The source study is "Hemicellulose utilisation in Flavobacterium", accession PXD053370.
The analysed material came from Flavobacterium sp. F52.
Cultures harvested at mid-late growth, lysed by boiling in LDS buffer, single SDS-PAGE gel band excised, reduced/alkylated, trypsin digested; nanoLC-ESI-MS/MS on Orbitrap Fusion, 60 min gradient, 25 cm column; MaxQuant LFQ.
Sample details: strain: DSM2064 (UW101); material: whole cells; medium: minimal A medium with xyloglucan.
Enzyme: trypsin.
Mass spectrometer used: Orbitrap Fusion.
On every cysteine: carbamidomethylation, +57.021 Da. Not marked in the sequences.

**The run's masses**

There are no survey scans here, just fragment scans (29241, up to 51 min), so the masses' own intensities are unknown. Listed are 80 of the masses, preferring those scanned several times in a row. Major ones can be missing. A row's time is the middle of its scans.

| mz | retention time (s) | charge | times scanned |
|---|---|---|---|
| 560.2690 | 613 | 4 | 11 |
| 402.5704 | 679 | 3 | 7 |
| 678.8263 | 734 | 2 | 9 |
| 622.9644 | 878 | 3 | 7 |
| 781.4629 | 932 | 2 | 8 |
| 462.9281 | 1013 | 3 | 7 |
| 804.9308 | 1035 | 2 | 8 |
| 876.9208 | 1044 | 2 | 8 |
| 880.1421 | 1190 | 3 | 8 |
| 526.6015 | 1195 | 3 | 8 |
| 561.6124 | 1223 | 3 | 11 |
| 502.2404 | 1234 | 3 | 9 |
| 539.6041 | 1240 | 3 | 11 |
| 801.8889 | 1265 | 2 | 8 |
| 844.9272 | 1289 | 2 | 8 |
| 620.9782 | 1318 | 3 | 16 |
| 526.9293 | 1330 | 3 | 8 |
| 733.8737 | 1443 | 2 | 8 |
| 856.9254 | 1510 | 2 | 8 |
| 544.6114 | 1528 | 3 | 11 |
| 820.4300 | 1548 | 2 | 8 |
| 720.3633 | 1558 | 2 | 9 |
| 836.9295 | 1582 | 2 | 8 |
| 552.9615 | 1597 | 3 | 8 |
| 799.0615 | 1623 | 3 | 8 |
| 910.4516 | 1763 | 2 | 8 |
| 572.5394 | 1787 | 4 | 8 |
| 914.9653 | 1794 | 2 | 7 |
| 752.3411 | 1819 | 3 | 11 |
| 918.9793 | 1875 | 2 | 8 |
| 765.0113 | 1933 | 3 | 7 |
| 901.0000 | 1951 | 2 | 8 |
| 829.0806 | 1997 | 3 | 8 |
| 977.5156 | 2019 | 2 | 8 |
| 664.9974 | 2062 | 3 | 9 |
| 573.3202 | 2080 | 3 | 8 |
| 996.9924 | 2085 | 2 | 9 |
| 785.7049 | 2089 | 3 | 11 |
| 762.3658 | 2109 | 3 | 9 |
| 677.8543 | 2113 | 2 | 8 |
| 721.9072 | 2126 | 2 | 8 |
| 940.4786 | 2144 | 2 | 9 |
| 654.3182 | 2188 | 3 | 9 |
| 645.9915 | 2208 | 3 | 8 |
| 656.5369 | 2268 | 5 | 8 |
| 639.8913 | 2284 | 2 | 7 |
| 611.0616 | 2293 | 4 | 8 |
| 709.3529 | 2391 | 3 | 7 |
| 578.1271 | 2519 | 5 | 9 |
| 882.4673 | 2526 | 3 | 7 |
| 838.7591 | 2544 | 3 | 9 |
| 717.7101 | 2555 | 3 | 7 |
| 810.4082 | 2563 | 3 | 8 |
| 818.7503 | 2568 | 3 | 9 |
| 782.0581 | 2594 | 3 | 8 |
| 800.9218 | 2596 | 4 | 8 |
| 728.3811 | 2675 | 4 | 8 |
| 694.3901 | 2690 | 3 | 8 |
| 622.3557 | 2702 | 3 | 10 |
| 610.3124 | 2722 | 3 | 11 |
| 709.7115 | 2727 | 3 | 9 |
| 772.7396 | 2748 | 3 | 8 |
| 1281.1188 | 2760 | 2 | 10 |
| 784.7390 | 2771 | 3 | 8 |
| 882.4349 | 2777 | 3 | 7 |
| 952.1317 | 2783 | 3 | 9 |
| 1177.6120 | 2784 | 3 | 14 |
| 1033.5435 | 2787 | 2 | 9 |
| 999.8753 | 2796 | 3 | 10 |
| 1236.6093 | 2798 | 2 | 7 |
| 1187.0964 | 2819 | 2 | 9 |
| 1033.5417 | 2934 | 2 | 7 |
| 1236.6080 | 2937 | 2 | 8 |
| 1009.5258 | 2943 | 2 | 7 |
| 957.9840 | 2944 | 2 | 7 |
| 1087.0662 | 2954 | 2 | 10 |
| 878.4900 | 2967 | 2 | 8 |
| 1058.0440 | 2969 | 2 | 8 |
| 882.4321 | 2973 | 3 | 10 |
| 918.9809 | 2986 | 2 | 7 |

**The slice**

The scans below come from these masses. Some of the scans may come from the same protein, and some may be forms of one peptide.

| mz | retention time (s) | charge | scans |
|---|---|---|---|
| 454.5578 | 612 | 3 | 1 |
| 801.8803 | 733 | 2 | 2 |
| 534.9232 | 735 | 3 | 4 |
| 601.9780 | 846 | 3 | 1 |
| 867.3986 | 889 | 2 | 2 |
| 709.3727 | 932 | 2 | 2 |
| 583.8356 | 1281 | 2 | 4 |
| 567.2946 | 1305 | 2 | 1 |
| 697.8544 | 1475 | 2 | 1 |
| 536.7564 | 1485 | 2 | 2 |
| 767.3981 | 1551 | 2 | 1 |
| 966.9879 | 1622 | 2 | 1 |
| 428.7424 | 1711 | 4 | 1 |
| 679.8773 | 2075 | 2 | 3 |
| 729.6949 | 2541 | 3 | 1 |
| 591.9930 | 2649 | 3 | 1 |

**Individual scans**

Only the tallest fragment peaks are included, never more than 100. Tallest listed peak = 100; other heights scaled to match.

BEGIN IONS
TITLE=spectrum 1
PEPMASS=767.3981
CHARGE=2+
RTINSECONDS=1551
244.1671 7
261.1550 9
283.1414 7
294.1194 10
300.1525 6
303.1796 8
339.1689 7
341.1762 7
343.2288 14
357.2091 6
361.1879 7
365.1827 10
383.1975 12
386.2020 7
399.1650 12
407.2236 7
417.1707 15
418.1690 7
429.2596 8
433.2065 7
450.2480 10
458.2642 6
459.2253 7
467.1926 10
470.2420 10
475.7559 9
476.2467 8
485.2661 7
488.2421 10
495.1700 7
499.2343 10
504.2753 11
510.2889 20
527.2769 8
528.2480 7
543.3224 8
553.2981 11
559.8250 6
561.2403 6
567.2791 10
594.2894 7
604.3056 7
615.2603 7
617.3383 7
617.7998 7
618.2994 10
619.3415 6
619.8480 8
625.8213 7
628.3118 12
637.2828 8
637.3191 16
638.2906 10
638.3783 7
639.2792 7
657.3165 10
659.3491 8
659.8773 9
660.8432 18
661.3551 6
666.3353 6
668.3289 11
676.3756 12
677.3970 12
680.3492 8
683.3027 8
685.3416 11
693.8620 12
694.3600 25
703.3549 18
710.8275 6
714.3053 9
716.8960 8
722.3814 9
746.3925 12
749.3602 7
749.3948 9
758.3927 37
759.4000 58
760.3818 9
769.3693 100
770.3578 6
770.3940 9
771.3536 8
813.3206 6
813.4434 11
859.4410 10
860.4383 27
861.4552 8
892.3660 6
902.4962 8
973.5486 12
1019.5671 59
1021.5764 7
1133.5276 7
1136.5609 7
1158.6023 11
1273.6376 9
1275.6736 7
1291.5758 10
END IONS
What each peak is:
758.3927,precursor-18(2+)
860.4383,y7
694.3600,b12(2+)
637.3191,b11(2+)
746.3925,y6
693.8620,y12(2+)
628.3118,b11-18(2+)
973.5486,y8
1158.6023,b10
504.2753,y4
685.3416,b12-18(2+)
657.3165,b6-17
770.3940,b7-18
1273.6376,b11
261.1550,b2
771.3536,b7-17
433.2065,b4
485.2661,internal-NELK
357.2091,internal-LKD
Rank 1: FLDGQINELKDNK
Reliability: 0.99

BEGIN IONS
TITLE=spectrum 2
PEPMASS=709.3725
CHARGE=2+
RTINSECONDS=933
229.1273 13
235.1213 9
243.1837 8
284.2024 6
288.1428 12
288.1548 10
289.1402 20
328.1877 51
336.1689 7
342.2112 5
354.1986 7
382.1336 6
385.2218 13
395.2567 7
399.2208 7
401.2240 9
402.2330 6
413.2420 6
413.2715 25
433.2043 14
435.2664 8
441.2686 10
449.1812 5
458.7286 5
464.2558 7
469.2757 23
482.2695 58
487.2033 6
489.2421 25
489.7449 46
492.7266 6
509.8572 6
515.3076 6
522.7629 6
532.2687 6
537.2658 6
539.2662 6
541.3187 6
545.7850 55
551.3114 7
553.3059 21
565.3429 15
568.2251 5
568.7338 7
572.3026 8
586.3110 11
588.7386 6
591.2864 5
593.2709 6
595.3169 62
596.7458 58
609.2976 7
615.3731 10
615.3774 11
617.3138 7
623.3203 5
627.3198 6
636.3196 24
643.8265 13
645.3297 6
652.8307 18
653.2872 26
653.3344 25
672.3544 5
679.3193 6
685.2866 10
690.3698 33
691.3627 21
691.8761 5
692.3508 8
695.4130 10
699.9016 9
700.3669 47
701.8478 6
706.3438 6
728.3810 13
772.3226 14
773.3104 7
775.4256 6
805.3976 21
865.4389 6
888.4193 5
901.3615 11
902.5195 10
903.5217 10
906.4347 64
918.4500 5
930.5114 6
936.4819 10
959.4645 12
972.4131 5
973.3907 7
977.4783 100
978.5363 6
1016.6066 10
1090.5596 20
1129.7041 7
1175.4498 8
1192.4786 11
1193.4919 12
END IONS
What each peak is:
977.4783,y9
906.4347,y8
595.3169,y11(2+)
482.2695,y4
545.7850,y10(2+)
328.1877,b3
700.3669,precursor-18(2+)
690.3698,y6
489.2421,y9(2+)
413.2715,a4
653.3344,y12(2+) isotope
636.3196,b12(2+)
553.3059,y5
805.3976,y7
1090.5596,y10
652.8307,y12(2+)
643.8265,y12-18(2+)
728.3810,b7
385.2218,y3
959.4645,y9-18
586.3110,y11-18(2+)
441.2686,b4
936.4819,b9
464.2558,y4-18
399.2208,internal-DVIA
865.4389,b8
537.2658,y10-17(2+)
627.3198,b12-18(2+)
888.4193,y8-18
672.3544,y6-18
Rank 1: IDVIATDHAPHTK
Reliability: 0.99
Source protein: Allantoinase (allB, A0AAC9GIA2, Flavobacterium anhuiense)
Probably mixed in: LIGYAESHDEER (2+, m/z 709.83): y3 433.2043, y5 685.2866, y6 772.3226, y7 901.3615, y10 1192.4786

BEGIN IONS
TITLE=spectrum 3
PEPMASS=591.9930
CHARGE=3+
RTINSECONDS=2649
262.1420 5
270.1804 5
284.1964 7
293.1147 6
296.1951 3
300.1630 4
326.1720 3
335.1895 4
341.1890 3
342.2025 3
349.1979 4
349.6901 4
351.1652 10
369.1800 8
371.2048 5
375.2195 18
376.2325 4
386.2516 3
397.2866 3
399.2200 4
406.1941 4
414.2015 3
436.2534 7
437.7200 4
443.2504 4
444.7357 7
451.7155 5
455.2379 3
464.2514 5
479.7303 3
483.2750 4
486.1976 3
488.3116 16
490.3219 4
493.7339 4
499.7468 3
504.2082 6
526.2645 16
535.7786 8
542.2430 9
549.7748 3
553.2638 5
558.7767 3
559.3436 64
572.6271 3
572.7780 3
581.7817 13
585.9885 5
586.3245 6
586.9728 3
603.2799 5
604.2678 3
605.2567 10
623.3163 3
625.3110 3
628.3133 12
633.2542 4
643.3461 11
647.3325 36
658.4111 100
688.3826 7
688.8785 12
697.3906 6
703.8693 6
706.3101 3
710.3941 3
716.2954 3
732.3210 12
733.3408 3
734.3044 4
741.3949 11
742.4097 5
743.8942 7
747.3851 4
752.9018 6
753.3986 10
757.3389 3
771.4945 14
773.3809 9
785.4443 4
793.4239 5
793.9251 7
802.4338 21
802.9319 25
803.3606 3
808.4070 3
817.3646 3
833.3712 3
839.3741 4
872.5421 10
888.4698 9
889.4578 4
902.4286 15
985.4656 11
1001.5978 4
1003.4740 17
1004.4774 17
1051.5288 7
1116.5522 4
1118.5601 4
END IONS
What each peak is:
658.4111,y6
559.3436,y5
802.9319,y14(2+) isotope
802.4338,y14(2+)
375.2195,y3
1004.4774,b9 isotope
1003.4740,b9
488.3116,y4
902.4286,b8
771.4945,y7
985.4656,b9-18
872.5421,y8
753.3986,y13(2+) isotope
773.3809,b7
688.3826,y12(2+)
284.1964,internal-IVA
743.8942,y13-18(2+)
793.9251,y14-17(2+)
752.9018,y13(2+)
586.3245,precursor-17(3+)
504.2082,internal-EKDM
793.4239,y14-18(2+)
270.1804,b3
451.7155,b8(2+)
262.1420,y2
585.9885,precursor-18(3+)
493.7339,b9-17(2+)
1001.5978,y9
1116.5522,b10
399.2200,b4
443.2504,internal-ETIV
342.2025,internal-LVE
625.3110,b6-17
549.7748,b10-18(2+)
558.7767,b10(2+)
386.2516,y7(2+)
Rank 1: GLVEKDMETIVALIDK
Reliability: 0.99

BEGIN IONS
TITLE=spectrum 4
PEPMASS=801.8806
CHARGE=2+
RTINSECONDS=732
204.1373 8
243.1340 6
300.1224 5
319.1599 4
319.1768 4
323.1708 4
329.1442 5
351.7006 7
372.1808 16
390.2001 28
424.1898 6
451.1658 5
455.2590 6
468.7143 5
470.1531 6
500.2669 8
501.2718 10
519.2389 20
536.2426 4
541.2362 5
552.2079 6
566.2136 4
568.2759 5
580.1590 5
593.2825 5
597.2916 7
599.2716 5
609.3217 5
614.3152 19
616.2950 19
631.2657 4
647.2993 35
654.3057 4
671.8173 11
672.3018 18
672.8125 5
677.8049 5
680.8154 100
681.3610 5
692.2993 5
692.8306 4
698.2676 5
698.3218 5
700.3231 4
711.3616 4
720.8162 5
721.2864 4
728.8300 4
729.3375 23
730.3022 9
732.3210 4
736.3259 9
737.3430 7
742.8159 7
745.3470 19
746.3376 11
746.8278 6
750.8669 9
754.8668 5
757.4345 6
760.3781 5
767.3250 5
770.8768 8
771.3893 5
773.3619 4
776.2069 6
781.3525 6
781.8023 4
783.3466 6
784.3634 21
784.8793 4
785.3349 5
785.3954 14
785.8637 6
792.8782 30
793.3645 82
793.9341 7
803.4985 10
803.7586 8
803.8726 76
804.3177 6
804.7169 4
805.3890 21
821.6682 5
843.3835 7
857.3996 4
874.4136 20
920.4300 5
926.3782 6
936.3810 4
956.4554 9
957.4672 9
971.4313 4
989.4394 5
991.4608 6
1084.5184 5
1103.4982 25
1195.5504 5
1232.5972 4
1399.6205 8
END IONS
What each peak is:
680.8154,y12(2+)
793.3645,precursor-17(2+)
647.2993,y6
792.8782,precursor-18(2+)
390.2001,y4
1103.4982,y10
729.3375,b6
874.4136,y8
519.2389,y5
616.2950,y11(2+)
614.3152,b5
745.3470,y13(2+)
672.3018,y12-17(2+)
372.1808,b3
671.8173,y12-18(2+)
736.3259,y13-18(2+)
957.4672,b8 isotope
956.4554,b8
500.2669,b4
1399.6205,b12
204.1373,y2
597.2916,b5-17
843.3835,b7
243.1340,b2
1084.5184,b9
989.4394,y9
1195.5504,b10-18
760.3781,y7
329.1442,internal-QEA
728.8300,b13(2+)
319.1599,y3
700.3231,b12(2+)
971.4313,y9-18
857.3996,y8-17
Rank 1: LEEKNDNLQEADGK
Reliability: 0.99
Source protein: DUF349 domain containing protein (NU08_3842, A0A444VTU9, Flavobacterium anhuiense)

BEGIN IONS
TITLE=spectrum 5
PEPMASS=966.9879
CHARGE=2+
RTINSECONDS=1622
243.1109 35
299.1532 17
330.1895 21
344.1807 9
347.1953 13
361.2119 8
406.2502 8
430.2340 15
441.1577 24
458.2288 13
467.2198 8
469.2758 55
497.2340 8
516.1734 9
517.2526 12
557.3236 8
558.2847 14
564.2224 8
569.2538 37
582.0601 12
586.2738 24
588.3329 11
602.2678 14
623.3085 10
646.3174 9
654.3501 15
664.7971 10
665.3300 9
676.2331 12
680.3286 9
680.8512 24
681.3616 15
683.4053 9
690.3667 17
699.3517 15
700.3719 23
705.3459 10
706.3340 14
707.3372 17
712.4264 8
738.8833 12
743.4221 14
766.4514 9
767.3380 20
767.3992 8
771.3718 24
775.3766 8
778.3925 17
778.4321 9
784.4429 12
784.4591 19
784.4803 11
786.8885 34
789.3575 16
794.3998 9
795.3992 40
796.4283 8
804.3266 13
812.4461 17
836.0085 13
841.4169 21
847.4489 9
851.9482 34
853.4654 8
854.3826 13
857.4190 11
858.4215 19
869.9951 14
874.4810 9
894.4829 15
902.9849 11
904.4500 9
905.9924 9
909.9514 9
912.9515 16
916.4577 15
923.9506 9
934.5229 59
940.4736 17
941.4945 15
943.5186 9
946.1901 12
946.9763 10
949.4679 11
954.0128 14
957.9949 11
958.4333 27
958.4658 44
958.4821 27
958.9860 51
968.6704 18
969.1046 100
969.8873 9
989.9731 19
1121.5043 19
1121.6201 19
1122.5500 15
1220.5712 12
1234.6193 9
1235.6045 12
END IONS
What each peak is:
469.2758,internal-INQL
958.9860,precursor-17(2+) isotope
795.3992,y14(2+)
569.2538,b5-17
786.8885,y14-17(2+)
851.9482,y15(2+)
958.4821,precursor-17(2+)
586.2738,b5
784.4591,a7
858.4215,b15(2+)
812.4461,b7
916.4577,y16(2+)
941.4945,b8
681.3616,b6-18
558.2847,a5
706.3340,y6
458.2288,b4
347.1953,y3
957.9949,precursor-18(2+)
1234.6193,y11
344.1807,b3
Rank 1: TEINQLIETGKTEEEAK
Reliability: 0.99

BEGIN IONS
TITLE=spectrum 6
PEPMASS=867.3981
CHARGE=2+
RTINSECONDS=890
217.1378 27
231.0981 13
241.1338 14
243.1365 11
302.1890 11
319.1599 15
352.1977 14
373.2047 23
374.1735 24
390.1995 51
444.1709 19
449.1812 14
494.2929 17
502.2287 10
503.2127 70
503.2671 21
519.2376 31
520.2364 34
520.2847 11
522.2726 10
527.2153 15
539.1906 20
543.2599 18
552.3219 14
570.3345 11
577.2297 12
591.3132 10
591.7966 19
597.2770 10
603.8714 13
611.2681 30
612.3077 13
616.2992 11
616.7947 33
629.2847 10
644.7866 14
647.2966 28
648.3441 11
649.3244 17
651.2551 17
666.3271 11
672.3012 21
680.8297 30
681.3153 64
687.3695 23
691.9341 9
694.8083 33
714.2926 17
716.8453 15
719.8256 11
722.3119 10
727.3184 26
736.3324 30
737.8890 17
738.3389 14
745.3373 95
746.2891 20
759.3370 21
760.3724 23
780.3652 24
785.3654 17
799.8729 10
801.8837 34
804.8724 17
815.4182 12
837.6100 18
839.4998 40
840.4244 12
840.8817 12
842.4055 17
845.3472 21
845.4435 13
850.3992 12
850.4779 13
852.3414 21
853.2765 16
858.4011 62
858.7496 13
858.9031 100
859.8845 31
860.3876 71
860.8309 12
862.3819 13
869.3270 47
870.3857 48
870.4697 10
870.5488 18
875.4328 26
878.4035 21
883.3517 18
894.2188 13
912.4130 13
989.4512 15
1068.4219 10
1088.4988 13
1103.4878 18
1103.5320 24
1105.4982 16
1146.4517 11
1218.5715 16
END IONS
Compared with scan 4, the neutral mass is about 131.04 Da heavier. Shared peaks include that scan's y5, y6, y7, y9, y10, y11(2+), y12(2+) and y13(2+). Shifted by that mass: that scan's b2 to 374.1735 (b3 here), b3 to 503.2127 (b4 here), b6 to 860.3876 (b7 here).
What each peak is:
858.9031,precursor-17(2+)
745.3373,y13(2+)
860.3876,b7
503.2127,b4
858.4011,precursor-18(2+)
390.1995,y4
801.8837,y14(2+)
519.2376,y5
680.8297,y12(2+)
736.3324,y13-18(2+)
647.2966,y6
217.1378,a2
374.1735,b3
760.3724,y7
672.3012,y12-17(2+)
444.1709,internal-QEAD
1103.4878,y10
319.1599,y3
989.4512,y9
616.2992,y11(2+)
629.2847,y6-18
Rank 1: MLEEKNDNLQEADGK
Reliability: 0.99
Source protein: DUF349 domain containing protein (NU08_3842, A0A444VTU9, Flavobacterium anhuiense)

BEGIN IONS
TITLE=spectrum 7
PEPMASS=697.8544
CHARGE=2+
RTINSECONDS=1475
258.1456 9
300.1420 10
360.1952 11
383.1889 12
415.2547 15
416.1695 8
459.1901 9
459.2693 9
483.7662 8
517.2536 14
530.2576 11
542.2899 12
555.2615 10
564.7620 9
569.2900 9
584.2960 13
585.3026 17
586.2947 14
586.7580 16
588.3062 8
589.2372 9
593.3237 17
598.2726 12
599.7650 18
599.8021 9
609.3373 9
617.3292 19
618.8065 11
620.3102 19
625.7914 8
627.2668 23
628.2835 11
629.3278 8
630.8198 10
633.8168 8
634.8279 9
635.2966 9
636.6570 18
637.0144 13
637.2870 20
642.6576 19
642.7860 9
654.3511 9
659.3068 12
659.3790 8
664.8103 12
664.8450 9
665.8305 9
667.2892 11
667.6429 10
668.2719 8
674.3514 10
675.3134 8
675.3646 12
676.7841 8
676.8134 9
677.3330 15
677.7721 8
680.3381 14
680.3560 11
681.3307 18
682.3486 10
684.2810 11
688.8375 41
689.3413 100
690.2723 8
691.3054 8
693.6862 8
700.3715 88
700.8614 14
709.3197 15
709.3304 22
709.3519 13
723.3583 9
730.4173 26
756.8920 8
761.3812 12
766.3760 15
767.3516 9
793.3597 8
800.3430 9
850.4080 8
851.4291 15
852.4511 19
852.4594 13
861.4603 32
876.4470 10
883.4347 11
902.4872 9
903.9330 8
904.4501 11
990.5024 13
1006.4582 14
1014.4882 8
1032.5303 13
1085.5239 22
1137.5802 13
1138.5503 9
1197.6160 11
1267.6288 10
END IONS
What each peak is:
689.3413,precursor-17(2+)
861.4603,y7
730.4173,y6
1006.4582,b8
990.5024,y8
1137.5802,y9
258.1456,b2
569.2900,y9(2+)
793.3597,b6
633.8168,y10(2+)
Rank 1: KEFEMQNVITR
Reliability: 0.99

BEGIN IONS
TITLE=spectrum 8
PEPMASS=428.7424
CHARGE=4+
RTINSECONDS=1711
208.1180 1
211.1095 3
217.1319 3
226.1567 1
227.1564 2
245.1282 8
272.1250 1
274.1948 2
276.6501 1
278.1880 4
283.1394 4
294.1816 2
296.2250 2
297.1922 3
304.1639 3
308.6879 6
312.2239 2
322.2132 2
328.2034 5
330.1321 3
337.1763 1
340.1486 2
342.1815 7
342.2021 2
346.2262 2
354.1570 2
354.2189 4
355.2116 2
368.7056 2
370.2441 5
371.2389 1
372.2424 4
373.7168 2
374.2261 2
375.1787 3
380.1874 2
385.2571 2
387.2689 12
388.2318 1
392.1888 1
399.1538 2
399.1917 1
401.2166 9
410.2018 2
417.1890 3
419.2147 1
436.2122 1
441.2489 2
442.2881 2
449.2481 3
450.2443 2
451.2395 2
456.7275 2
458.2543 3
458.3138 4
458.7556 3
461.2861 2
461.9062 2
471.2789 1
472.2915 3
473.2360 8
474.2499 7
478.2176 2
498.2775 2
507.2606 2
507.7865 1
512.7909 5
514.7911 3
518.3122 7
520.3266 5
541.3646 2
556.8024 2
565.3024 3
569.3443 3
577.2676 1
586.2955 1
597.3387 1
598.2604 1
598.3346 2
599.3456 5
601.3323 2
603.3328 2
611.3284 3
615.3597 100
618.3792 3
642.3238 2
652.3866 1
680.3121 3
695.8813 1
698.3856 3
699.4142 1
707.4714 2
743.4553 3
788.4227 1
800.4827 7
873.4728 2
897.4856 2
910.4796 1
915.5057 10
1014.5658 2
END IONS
What each peak is:
615.3597,y5
387.2689,y3
915.5057,y8
473.2360,internal-PFID
245.1282,internal-PF
518.3122,y4
342.1815,internal-PMI
800.4827,y7
370.2441,y3-17
458.2543,y8(2+)
458.7556,y8(2+) isotope
698.3856,b6
217.1319,internal-PF-28
743.4553,y6
449.2481,y8-18(2+)
565.3024,y10(2+)
441.2489,internal-PMIV
1014.5658,y9
897.4856,y8-18
598.3346,y5-17
507.7865,y9(2+)
226.1567,b2
272.1250,internal-VDG
Rank 1: PKPFIDVDGKPMIVR
Reliability: 0.99

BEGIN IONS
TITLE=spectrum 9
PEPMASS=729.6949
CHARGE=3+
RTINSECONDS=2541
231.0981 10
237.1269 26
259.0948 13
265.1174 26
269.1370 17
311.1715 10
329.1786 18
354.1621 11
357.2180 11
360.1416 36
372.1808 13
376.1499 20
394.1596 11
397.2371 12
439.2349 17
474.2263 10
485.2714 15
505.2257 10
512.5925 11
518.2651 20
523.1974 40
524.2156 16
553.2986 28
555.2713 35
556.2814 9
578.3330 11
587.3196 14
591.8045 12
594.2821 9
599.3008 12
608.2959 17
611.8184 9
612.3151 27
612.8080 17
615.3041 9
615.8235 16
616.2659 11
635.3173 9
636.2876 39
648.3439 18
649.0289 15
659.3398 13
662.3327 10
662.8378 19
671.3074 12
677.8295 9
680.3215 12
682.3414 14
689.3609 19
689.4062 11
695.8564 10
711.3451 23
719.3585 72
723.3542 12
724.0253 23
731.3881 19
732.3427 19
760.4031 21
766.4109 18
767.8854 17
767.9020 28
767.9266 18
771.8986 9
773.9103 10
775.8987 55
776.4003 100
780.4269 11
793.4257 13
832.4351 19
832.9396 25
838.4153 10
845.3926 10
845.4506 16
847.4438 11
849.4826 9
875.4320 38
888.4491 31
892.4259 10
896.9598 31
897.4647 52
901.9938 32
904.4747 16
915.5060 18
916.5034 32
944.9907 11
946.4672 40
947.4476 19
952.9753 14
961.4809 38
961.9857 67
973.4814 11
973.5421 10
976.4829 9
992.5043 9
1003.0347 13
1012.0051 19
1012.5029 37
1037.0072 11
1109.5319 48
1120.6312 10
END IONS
What each peak is: no ion series assigned
Rank 1: not identified

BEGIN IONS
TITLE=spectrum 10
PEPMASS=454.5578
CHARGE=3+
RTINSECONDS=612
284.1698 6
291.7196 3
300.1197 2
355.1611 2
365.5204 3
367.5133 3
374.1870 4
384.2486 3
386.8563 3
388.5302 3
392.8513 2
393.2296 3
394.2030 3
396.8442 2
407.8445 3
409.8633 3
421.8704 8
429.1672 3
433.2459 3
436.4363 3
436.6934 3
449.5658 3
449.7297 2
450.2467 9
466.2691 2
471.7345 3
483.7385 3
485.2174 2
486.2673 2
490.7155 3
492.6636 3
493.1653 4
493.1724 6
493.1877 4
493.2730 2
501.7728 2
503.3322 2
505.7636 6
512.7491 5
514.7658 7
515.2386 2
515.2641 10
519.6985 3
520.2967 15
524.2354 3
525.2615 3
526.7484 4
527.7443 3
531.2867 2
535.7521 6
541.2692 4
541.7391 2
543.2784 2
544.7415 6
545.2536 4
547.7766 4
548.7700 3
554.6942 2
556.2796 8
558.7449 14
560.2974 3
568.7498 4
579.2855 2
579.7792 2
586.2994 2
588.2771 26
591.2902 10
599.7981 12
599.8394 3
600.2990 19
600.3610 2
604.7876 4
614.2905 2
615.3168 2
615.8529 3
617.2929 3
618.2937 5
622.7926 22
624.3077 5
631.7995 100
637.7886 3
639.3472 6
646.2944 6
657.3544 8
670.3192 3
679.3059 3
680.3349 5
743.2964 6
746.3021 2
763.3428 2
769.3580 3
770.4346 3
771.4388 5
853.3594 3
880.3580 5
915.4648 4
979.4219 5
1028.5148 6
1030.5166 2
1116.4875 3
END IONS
What each peak is:
631.7995,y10(2+)
588.2771,y9(2+)
622.7926,y10-18(2+)
520.2967,y4
599.7981,y10-64(2+)
450.2467,y7(2+)
657.3544,y5
556.2796,y9-64(2+)
514.7658,y8(2+)
505.7636,y8-18(2+)
284.1698,y2
1028.5148,y8
979.4219,b8
770.4346,y6
579.7792,y9-17(2+)
579.2855,y9-18(2+)
Rank 1: VSM[+15.9949]EEIHHVHK
Reliability: 0.99

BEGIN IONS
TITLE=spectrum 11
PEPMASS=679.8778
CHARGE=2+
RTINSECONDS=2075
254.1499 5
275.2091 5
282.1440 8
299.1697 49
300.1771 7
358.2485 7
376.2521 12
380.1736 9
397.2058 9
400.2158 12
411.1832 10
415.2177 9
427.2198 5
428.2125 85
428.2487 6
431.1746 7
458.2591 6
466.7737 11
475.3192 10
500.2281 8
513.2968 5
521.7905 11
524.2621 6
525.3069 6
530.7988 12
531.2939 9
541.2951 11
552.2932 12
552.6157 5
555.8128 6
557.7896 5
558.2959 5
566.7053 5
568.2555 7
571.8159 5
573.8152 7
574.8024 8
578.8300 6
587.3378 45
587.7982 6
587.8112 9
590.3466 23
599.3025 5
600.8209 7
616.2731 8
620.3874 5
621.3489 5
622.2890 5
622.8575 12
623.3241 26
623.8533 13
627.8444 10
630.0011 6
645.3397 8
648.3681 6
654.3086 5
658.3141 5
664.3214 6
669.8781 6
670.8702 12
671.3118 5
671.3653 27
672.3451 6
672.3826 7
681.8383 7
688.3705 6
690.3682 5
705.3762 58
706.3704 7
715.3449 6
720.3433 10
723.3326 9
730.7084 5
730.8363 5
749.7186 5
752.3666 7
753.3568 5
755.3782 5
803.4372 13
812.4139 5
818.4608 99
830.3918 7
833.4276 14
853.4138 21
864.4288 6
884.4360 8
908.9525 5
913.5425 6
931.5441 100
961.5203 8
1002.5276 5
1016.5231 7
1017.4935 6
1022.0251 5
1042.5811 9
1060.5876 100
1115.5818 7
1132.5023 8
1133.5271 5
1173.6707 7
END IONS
What each peak is:
1060.5876,y9
931.5441,y8
818.4608,y7
428.2125,b4
705.3762,y6
299.1697,b3
587.3378,y10(2+)
671.3653,precursor-17(2+)
590.3466,y5
622.8575,y11(2+)
530.7988,y9(2+)
670.8702,precursor-18(2+)
376.2521,y3
541.2951,b5
521.7905,y9-18(2+)
475.3192,y4
411.1832,b4-17
1042.5811,y9-18
884.4360,b8
282.1440,b3-17
431.1746,internal-DDVT
358.2485,y3-18
1173.6707,y10
913.5425,y8-18
578.8300,y10-17(2+)
275.2091,y2
Rank 1: NALEIIDDVTKK
Reliability: 0.99
Source protein: Muramoyltetrapeptide carboxypeptidase (SAMN02927916_0719, A0ABY0LB46, Flavobacterium anhuiense)
Probably mixed in: ATNLALDKQDGPTILVGHSWGGTVITEAGNHPK (5+, m/z 680.35): b4 400.2158, y6 623.3241, y7 752.3666, y8 853.4138

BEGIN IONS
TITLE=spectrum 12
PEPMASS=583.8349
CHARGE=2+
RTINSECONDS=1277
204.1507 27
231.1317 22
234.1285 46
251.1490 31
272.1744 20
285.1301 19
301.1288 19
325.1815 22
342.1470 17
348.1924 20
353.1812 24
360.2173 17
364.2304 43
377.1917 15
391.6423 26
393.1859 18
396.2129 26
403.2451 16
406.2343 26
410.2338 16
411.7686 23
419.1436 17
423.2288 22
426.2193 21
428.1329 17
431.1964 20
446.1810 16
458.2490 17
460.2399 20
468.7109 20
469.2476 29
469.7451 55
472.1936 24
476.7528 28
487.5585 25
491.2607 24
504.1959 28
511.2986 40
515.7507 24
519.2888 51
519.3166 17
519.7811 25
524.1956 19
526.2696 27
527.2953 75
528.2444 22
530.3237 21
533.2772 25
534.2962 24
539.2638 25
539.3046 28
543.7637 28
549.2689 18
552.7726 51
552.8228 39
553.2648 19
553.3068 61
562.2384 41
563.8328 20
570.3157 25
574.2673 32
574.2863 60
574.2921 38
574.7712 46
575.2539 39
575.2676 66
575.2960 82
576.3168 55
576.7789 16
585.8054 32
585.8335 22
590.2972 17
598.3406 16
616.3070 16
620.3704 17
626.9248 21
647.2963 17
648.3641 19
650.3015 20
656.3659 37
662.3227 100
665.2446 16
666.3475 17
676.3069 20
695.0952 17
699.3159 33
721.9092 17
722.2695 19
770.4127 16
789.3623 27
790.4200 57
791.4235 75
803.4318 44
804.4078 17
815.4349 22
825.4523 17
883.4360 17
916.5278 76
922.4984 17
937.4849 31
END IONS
What each peak is:
916.5278,y8
527.2953,y9(2+)
803.4318,y7
364.2304,b3
511.2986,b4
656.3659,y6
251.1490,b2
406.2343,y4
648.3641,b5
519.3166,y5
Rank 1: LHIFHLSTAK
Reliability: 0.90
Source protein: Allantoinase (allB, A0AAC9GIA2, Flavobacterium anhuiense)

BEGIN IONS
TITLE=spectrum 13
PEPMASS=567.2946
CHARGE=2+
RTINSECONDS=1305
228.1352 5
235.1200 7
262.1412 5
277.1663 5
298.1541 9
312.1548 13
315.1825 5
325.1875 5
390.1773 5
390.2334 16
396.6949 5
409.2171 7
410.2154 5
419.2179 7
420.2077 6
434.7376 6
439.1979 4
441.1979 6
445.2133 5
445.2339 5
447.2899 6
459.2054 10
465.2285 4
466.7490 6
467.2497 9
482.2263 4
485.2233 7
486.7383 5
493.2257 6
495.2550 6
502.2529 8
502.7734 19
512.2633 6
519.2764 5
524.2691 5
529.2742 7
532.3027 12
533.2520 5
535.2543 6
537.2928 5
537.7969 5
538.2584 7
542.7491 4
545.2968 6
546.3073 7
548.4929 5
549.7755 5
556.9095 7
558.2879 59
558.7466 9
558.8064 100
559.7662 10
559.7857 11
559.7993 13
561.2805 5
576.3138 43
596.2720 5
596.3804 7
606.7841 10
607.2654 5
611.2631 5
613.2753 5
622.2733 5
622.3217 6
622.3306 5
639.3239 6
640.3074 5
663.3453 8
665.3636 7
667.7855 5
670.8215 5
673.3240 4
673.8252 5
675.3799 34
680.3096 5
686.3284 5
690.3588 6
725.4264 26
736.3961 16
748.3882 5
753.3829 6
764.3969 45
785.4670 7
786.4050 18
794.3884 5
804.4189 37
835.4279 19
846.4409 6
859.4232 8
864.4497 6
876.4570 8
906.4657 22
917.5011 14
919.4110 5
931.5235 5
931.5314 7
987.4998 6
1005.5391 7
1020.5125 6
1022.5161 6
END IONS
What each peak is:
558.2879,b5
576.3138,y4
804.4189,y6
675.3799,y5
502.7734,y8(2+)
786.4050,y6-18
390.2334,y3
917.5011,y7
312.1548,b3-18
459.2054,b4
529.2742,internal-VWKD
441.1979,b4-18
987.4998,y8-17
262.1412,y2
Rank 1: ESLEVWKDK
Reliability: 0.99
Source protein: DUF349 domain containing protein (NU08_3842, A0A444VTU9, Flavobacterium anhuiense)
Probably mixed in: RLQVVESFR (2+, m/z 567.32): y3 409.2171, y4 538.2584, b6 725.4264, y6 736.3961, y7 864.4497

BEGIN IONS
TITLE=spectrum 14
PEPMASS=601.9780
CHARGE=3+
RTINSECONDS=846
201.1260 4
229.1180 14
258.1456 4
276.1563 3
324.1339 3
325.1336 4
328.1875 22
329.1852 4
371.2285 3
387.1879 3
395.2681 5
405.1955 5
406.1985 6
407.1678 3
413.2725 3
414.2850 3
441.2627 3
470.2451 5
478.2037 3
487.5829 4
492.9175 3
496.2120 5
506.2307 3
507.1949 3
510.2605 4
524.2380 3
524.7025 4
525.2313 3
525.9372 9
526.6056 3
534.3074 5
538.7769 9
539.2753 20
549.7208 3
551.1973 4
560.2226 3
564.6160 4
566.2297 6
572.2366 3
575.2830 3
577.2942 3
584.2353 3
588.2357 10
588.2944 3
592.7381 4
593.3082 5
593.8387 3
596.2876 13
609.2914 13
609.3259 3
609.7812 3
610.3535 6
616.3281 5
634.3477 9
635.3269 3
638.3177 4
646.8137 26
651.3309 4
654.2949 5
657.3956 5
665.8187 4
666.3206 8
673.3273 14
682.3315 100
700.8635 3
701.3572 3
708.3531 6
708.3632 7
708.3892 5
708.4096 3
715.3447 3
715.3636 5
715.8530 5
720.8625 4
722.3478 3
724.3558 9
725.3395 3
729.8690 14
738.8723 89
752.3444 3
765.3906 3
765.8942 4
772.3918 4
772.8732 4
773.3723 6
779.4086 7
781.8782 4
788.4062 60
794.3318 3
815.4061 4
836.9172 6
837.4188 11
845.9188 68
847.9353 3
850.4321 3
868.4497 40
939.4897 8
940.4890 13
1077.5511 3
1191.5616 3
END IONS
Compared with scan 2, this peptide measures about 386.18 Da heavier. The peaks in common include scan 2's b3 and b4. Shifted by that mass, divided by the ion's charge: that scan's y4 to 868.4497 (y7 here), y5 to 939.4897 (y8 here), y7 to 1191.5616 (y10 here), y9(2+) to 682.3315 (y12(2+) here), y10(2+) to 738.8723 (y13(2+) here).
What each peak is:
682.3315,y12(2+)
738.8723,y13(2+)
845.9188,y15(2+)
788.4062,y14(2+)
868.4497,y7
646.8137,y11(2+)
328.1875,b3
673.3273,y12-18(2+)
229.1180,b2
729.8690,y13-18(2+)
596.2876,y10(2+)
837.4188,y15-17(2+)
634.3477,y5
538.7769,y9(2+)
525.9372,y14(3+)
939.4897,y8
779.4086,y14-18(2+)
836.9172,y15-18(2+)
616.3281,y5-18
470.2451,y8(2+)
405.1955,y3
258.1456,y2-18
201.1260,a2
1191.5616,y10
276.1563,y2
387.1879,y3-18
722.3478,internal-PHTKEE
492.9175,y13(3+)
850.4321,y7-18
441.2627,b4
413.2725,a4
Rank 1: IDVIATDHAPHTKEEK
Reliability: 0.99
Source protein: Allantoinase (allB, A0AAC9GIA2, Flavobacterium anhuiense)

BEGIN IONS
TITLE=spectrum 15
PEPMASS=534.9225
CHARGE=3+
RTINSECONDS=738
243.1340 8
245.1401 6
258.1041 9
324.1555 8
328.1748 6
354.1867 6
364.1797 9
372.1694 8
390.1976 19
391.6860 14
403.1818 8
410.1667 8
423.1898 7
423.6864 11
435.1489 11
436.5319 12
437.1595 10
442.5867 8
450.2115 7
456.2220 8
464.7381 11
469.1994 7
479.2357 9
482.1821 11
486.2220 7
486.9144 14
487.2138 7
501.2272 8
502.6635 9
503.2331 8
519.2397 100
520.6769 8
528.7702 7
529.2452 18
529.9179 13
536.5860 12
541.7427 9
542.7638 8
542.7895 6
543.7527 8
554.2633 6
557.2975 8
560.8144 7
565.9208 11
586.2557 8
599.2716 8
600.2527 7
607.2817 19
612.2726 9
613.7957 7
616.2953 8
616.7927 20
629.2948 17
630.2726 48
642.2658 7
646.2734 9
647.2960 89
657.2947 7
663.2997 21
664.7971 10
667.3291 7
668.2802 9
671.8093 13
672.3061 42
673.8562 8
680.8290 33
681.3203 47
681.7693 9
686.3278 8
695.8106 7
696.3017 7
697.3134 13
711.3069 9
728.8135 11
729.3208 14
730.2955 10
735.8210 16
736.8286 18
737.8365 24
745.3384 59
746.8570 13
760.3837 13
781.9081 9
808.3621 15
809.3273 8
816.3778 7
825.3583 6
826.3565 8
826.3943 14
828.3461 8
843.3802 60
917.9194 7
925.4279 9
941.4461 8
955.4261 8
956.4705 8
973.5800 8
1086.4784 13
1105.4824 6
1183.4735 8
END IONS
The same neutral mass as scan 4, at another charge and at about the same time. Shared peaks include that scan's b8, y4, y5, y6, y7, y11(2+), y12(2+) and y13(2+).
What each peak is:
519.2397,y5
647.2960,y6
843.3802,b7
745.3384,y13(2+)
630.2726,y6-17
672.3061,y12-17(2+)
680.8290,y12(2+)
390.1976,y4
607.2817,b10(2+)
736.8286,y13-17(2+)
529.2452,precursor-17(3+)
629.2948,y6-18
760.3837,y7
1086.4784,y10-17
671.8093,y12-18(2+)
372.1694,b3
501.2272,y5-18
616.2953,y11(2+)
826.3565,b7-17
324.1555,y6(2+)
243.1340,b2
956.4705,b8
542.7638,b9(2+)
487.2138,internal-EKND
486.2220,y9-18(2+)
825.3583,b7-18
Rank 1: LEEKNDNLQEADGK
Reliability: 0.99
Source protein: DUF349 domain containing protein (NU08_3842, A0A444VTU9, Flavobacterium anhuiense)

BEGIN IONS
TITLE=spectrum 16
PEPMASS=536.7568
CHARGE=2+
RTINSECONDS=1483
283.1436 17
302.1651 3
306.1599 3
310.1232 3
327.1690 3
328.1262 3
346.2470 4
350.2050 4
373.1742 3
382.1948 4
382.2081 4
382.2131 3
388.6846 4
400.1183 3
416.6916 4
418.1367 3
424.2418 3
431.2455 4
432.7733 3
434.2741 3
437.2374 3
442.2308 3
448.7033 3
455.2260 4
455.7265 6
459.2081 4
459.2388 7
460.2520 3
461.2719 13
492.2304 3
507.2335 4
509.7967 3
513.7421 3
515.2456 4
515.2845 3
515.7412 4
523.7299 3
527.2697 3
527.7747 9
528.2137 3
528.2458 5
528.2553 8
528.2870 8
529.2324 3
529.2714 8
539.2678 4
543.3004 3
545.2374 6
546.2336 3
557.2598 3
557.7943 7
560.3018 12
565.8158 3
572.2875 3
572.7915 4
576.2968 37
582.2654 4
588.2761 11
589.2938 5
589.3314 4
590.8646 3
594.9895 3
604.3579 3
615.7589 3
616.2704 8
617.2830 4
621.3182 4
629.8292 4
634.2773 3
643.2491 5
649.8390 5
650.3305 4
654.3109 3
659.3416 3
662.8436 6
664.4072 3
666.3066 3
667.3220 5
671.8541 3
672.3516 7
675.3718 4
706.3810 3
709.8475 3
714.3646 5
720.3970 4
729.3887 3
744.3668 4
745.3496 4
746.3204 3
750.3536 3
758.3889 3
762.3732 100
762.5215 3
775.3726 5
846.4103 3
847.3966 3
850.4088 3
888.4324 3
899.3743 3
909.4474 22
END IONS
What each peak is:
762.3732,y6
576.2968,y5
909.4474,y7
283.1436,a2
461.2719,y4
545.2374,internal-WDDK
528.2458,precursor-17(2+)
744.3668,y6-18
745.3496,y6-17
346.2470,y3
455.2260,y7(2+)
373.1742,y6-17(2+)
Rank 1: YFWDDKAK
Reliability: 0.99

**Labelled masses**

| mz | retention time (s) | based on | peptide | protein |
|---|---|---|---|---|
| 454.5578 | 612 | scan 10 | VSM[+15.9949]EEIHHVHK | - |
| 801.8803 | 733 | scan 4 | LEEKNDNLQEADGK | DUF349 domain containing protein (A0A444VTU9) |
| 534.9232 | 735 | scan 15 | LEEKNDNLQEADGK | DUF349 domain containing protein (A0A444VTU9) |
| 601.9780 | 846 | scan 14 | IDVIATDHAPHTKEEK | allB |
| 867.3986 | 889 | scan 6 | MLEEKNDNLQEADGK | DUF349 domain containing protein (A0A444VTU9) |
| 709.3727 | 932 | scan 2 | IDVIATDHAPHTK | allB |
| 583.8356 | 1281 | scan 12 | LHIFHLSTAK | allB |
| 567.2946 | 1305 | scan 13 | ESLEVWKDK | DUF349 domain containing protein (A0A444VTU9) |
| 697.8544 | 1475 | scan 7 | KEFEMQNVITR | - |
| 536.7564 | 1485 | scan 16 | YFWDDKAK | - |
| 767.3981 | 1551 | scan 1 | FLDGQINELKDNK | - |
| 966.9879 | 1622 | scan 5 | TEINQLIETGKTEEEAK | - |
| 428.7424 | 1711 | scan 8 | PKPFIDVDGKPMIVR | - |
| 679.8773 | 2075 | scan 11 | NALEIIDDVTKK | Muramoyltetrapeptide carboxypeptidase (A0ABY0LB46) |
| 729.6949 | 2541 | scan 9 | unknown | - |
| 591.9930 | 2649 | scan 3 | GLVEKDMETIVALIDK | - |

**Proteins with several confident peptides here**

- Scans 2, 12 and 14: 3 peptides of Allantoinase (allB, A0AAC9GIA2, Flavobacterium anhuiense). These scans cover residues 233-242 and 305-320 of its 446 residues.
- Scans 4, 6, 13 and 15: 3 peptides of DUF349 domain containing protein (NU08_3842, A0A444VTU9, Flavobacterium anhuiense). These scans cover residues 1-15 and 641-649 of its 659 residues.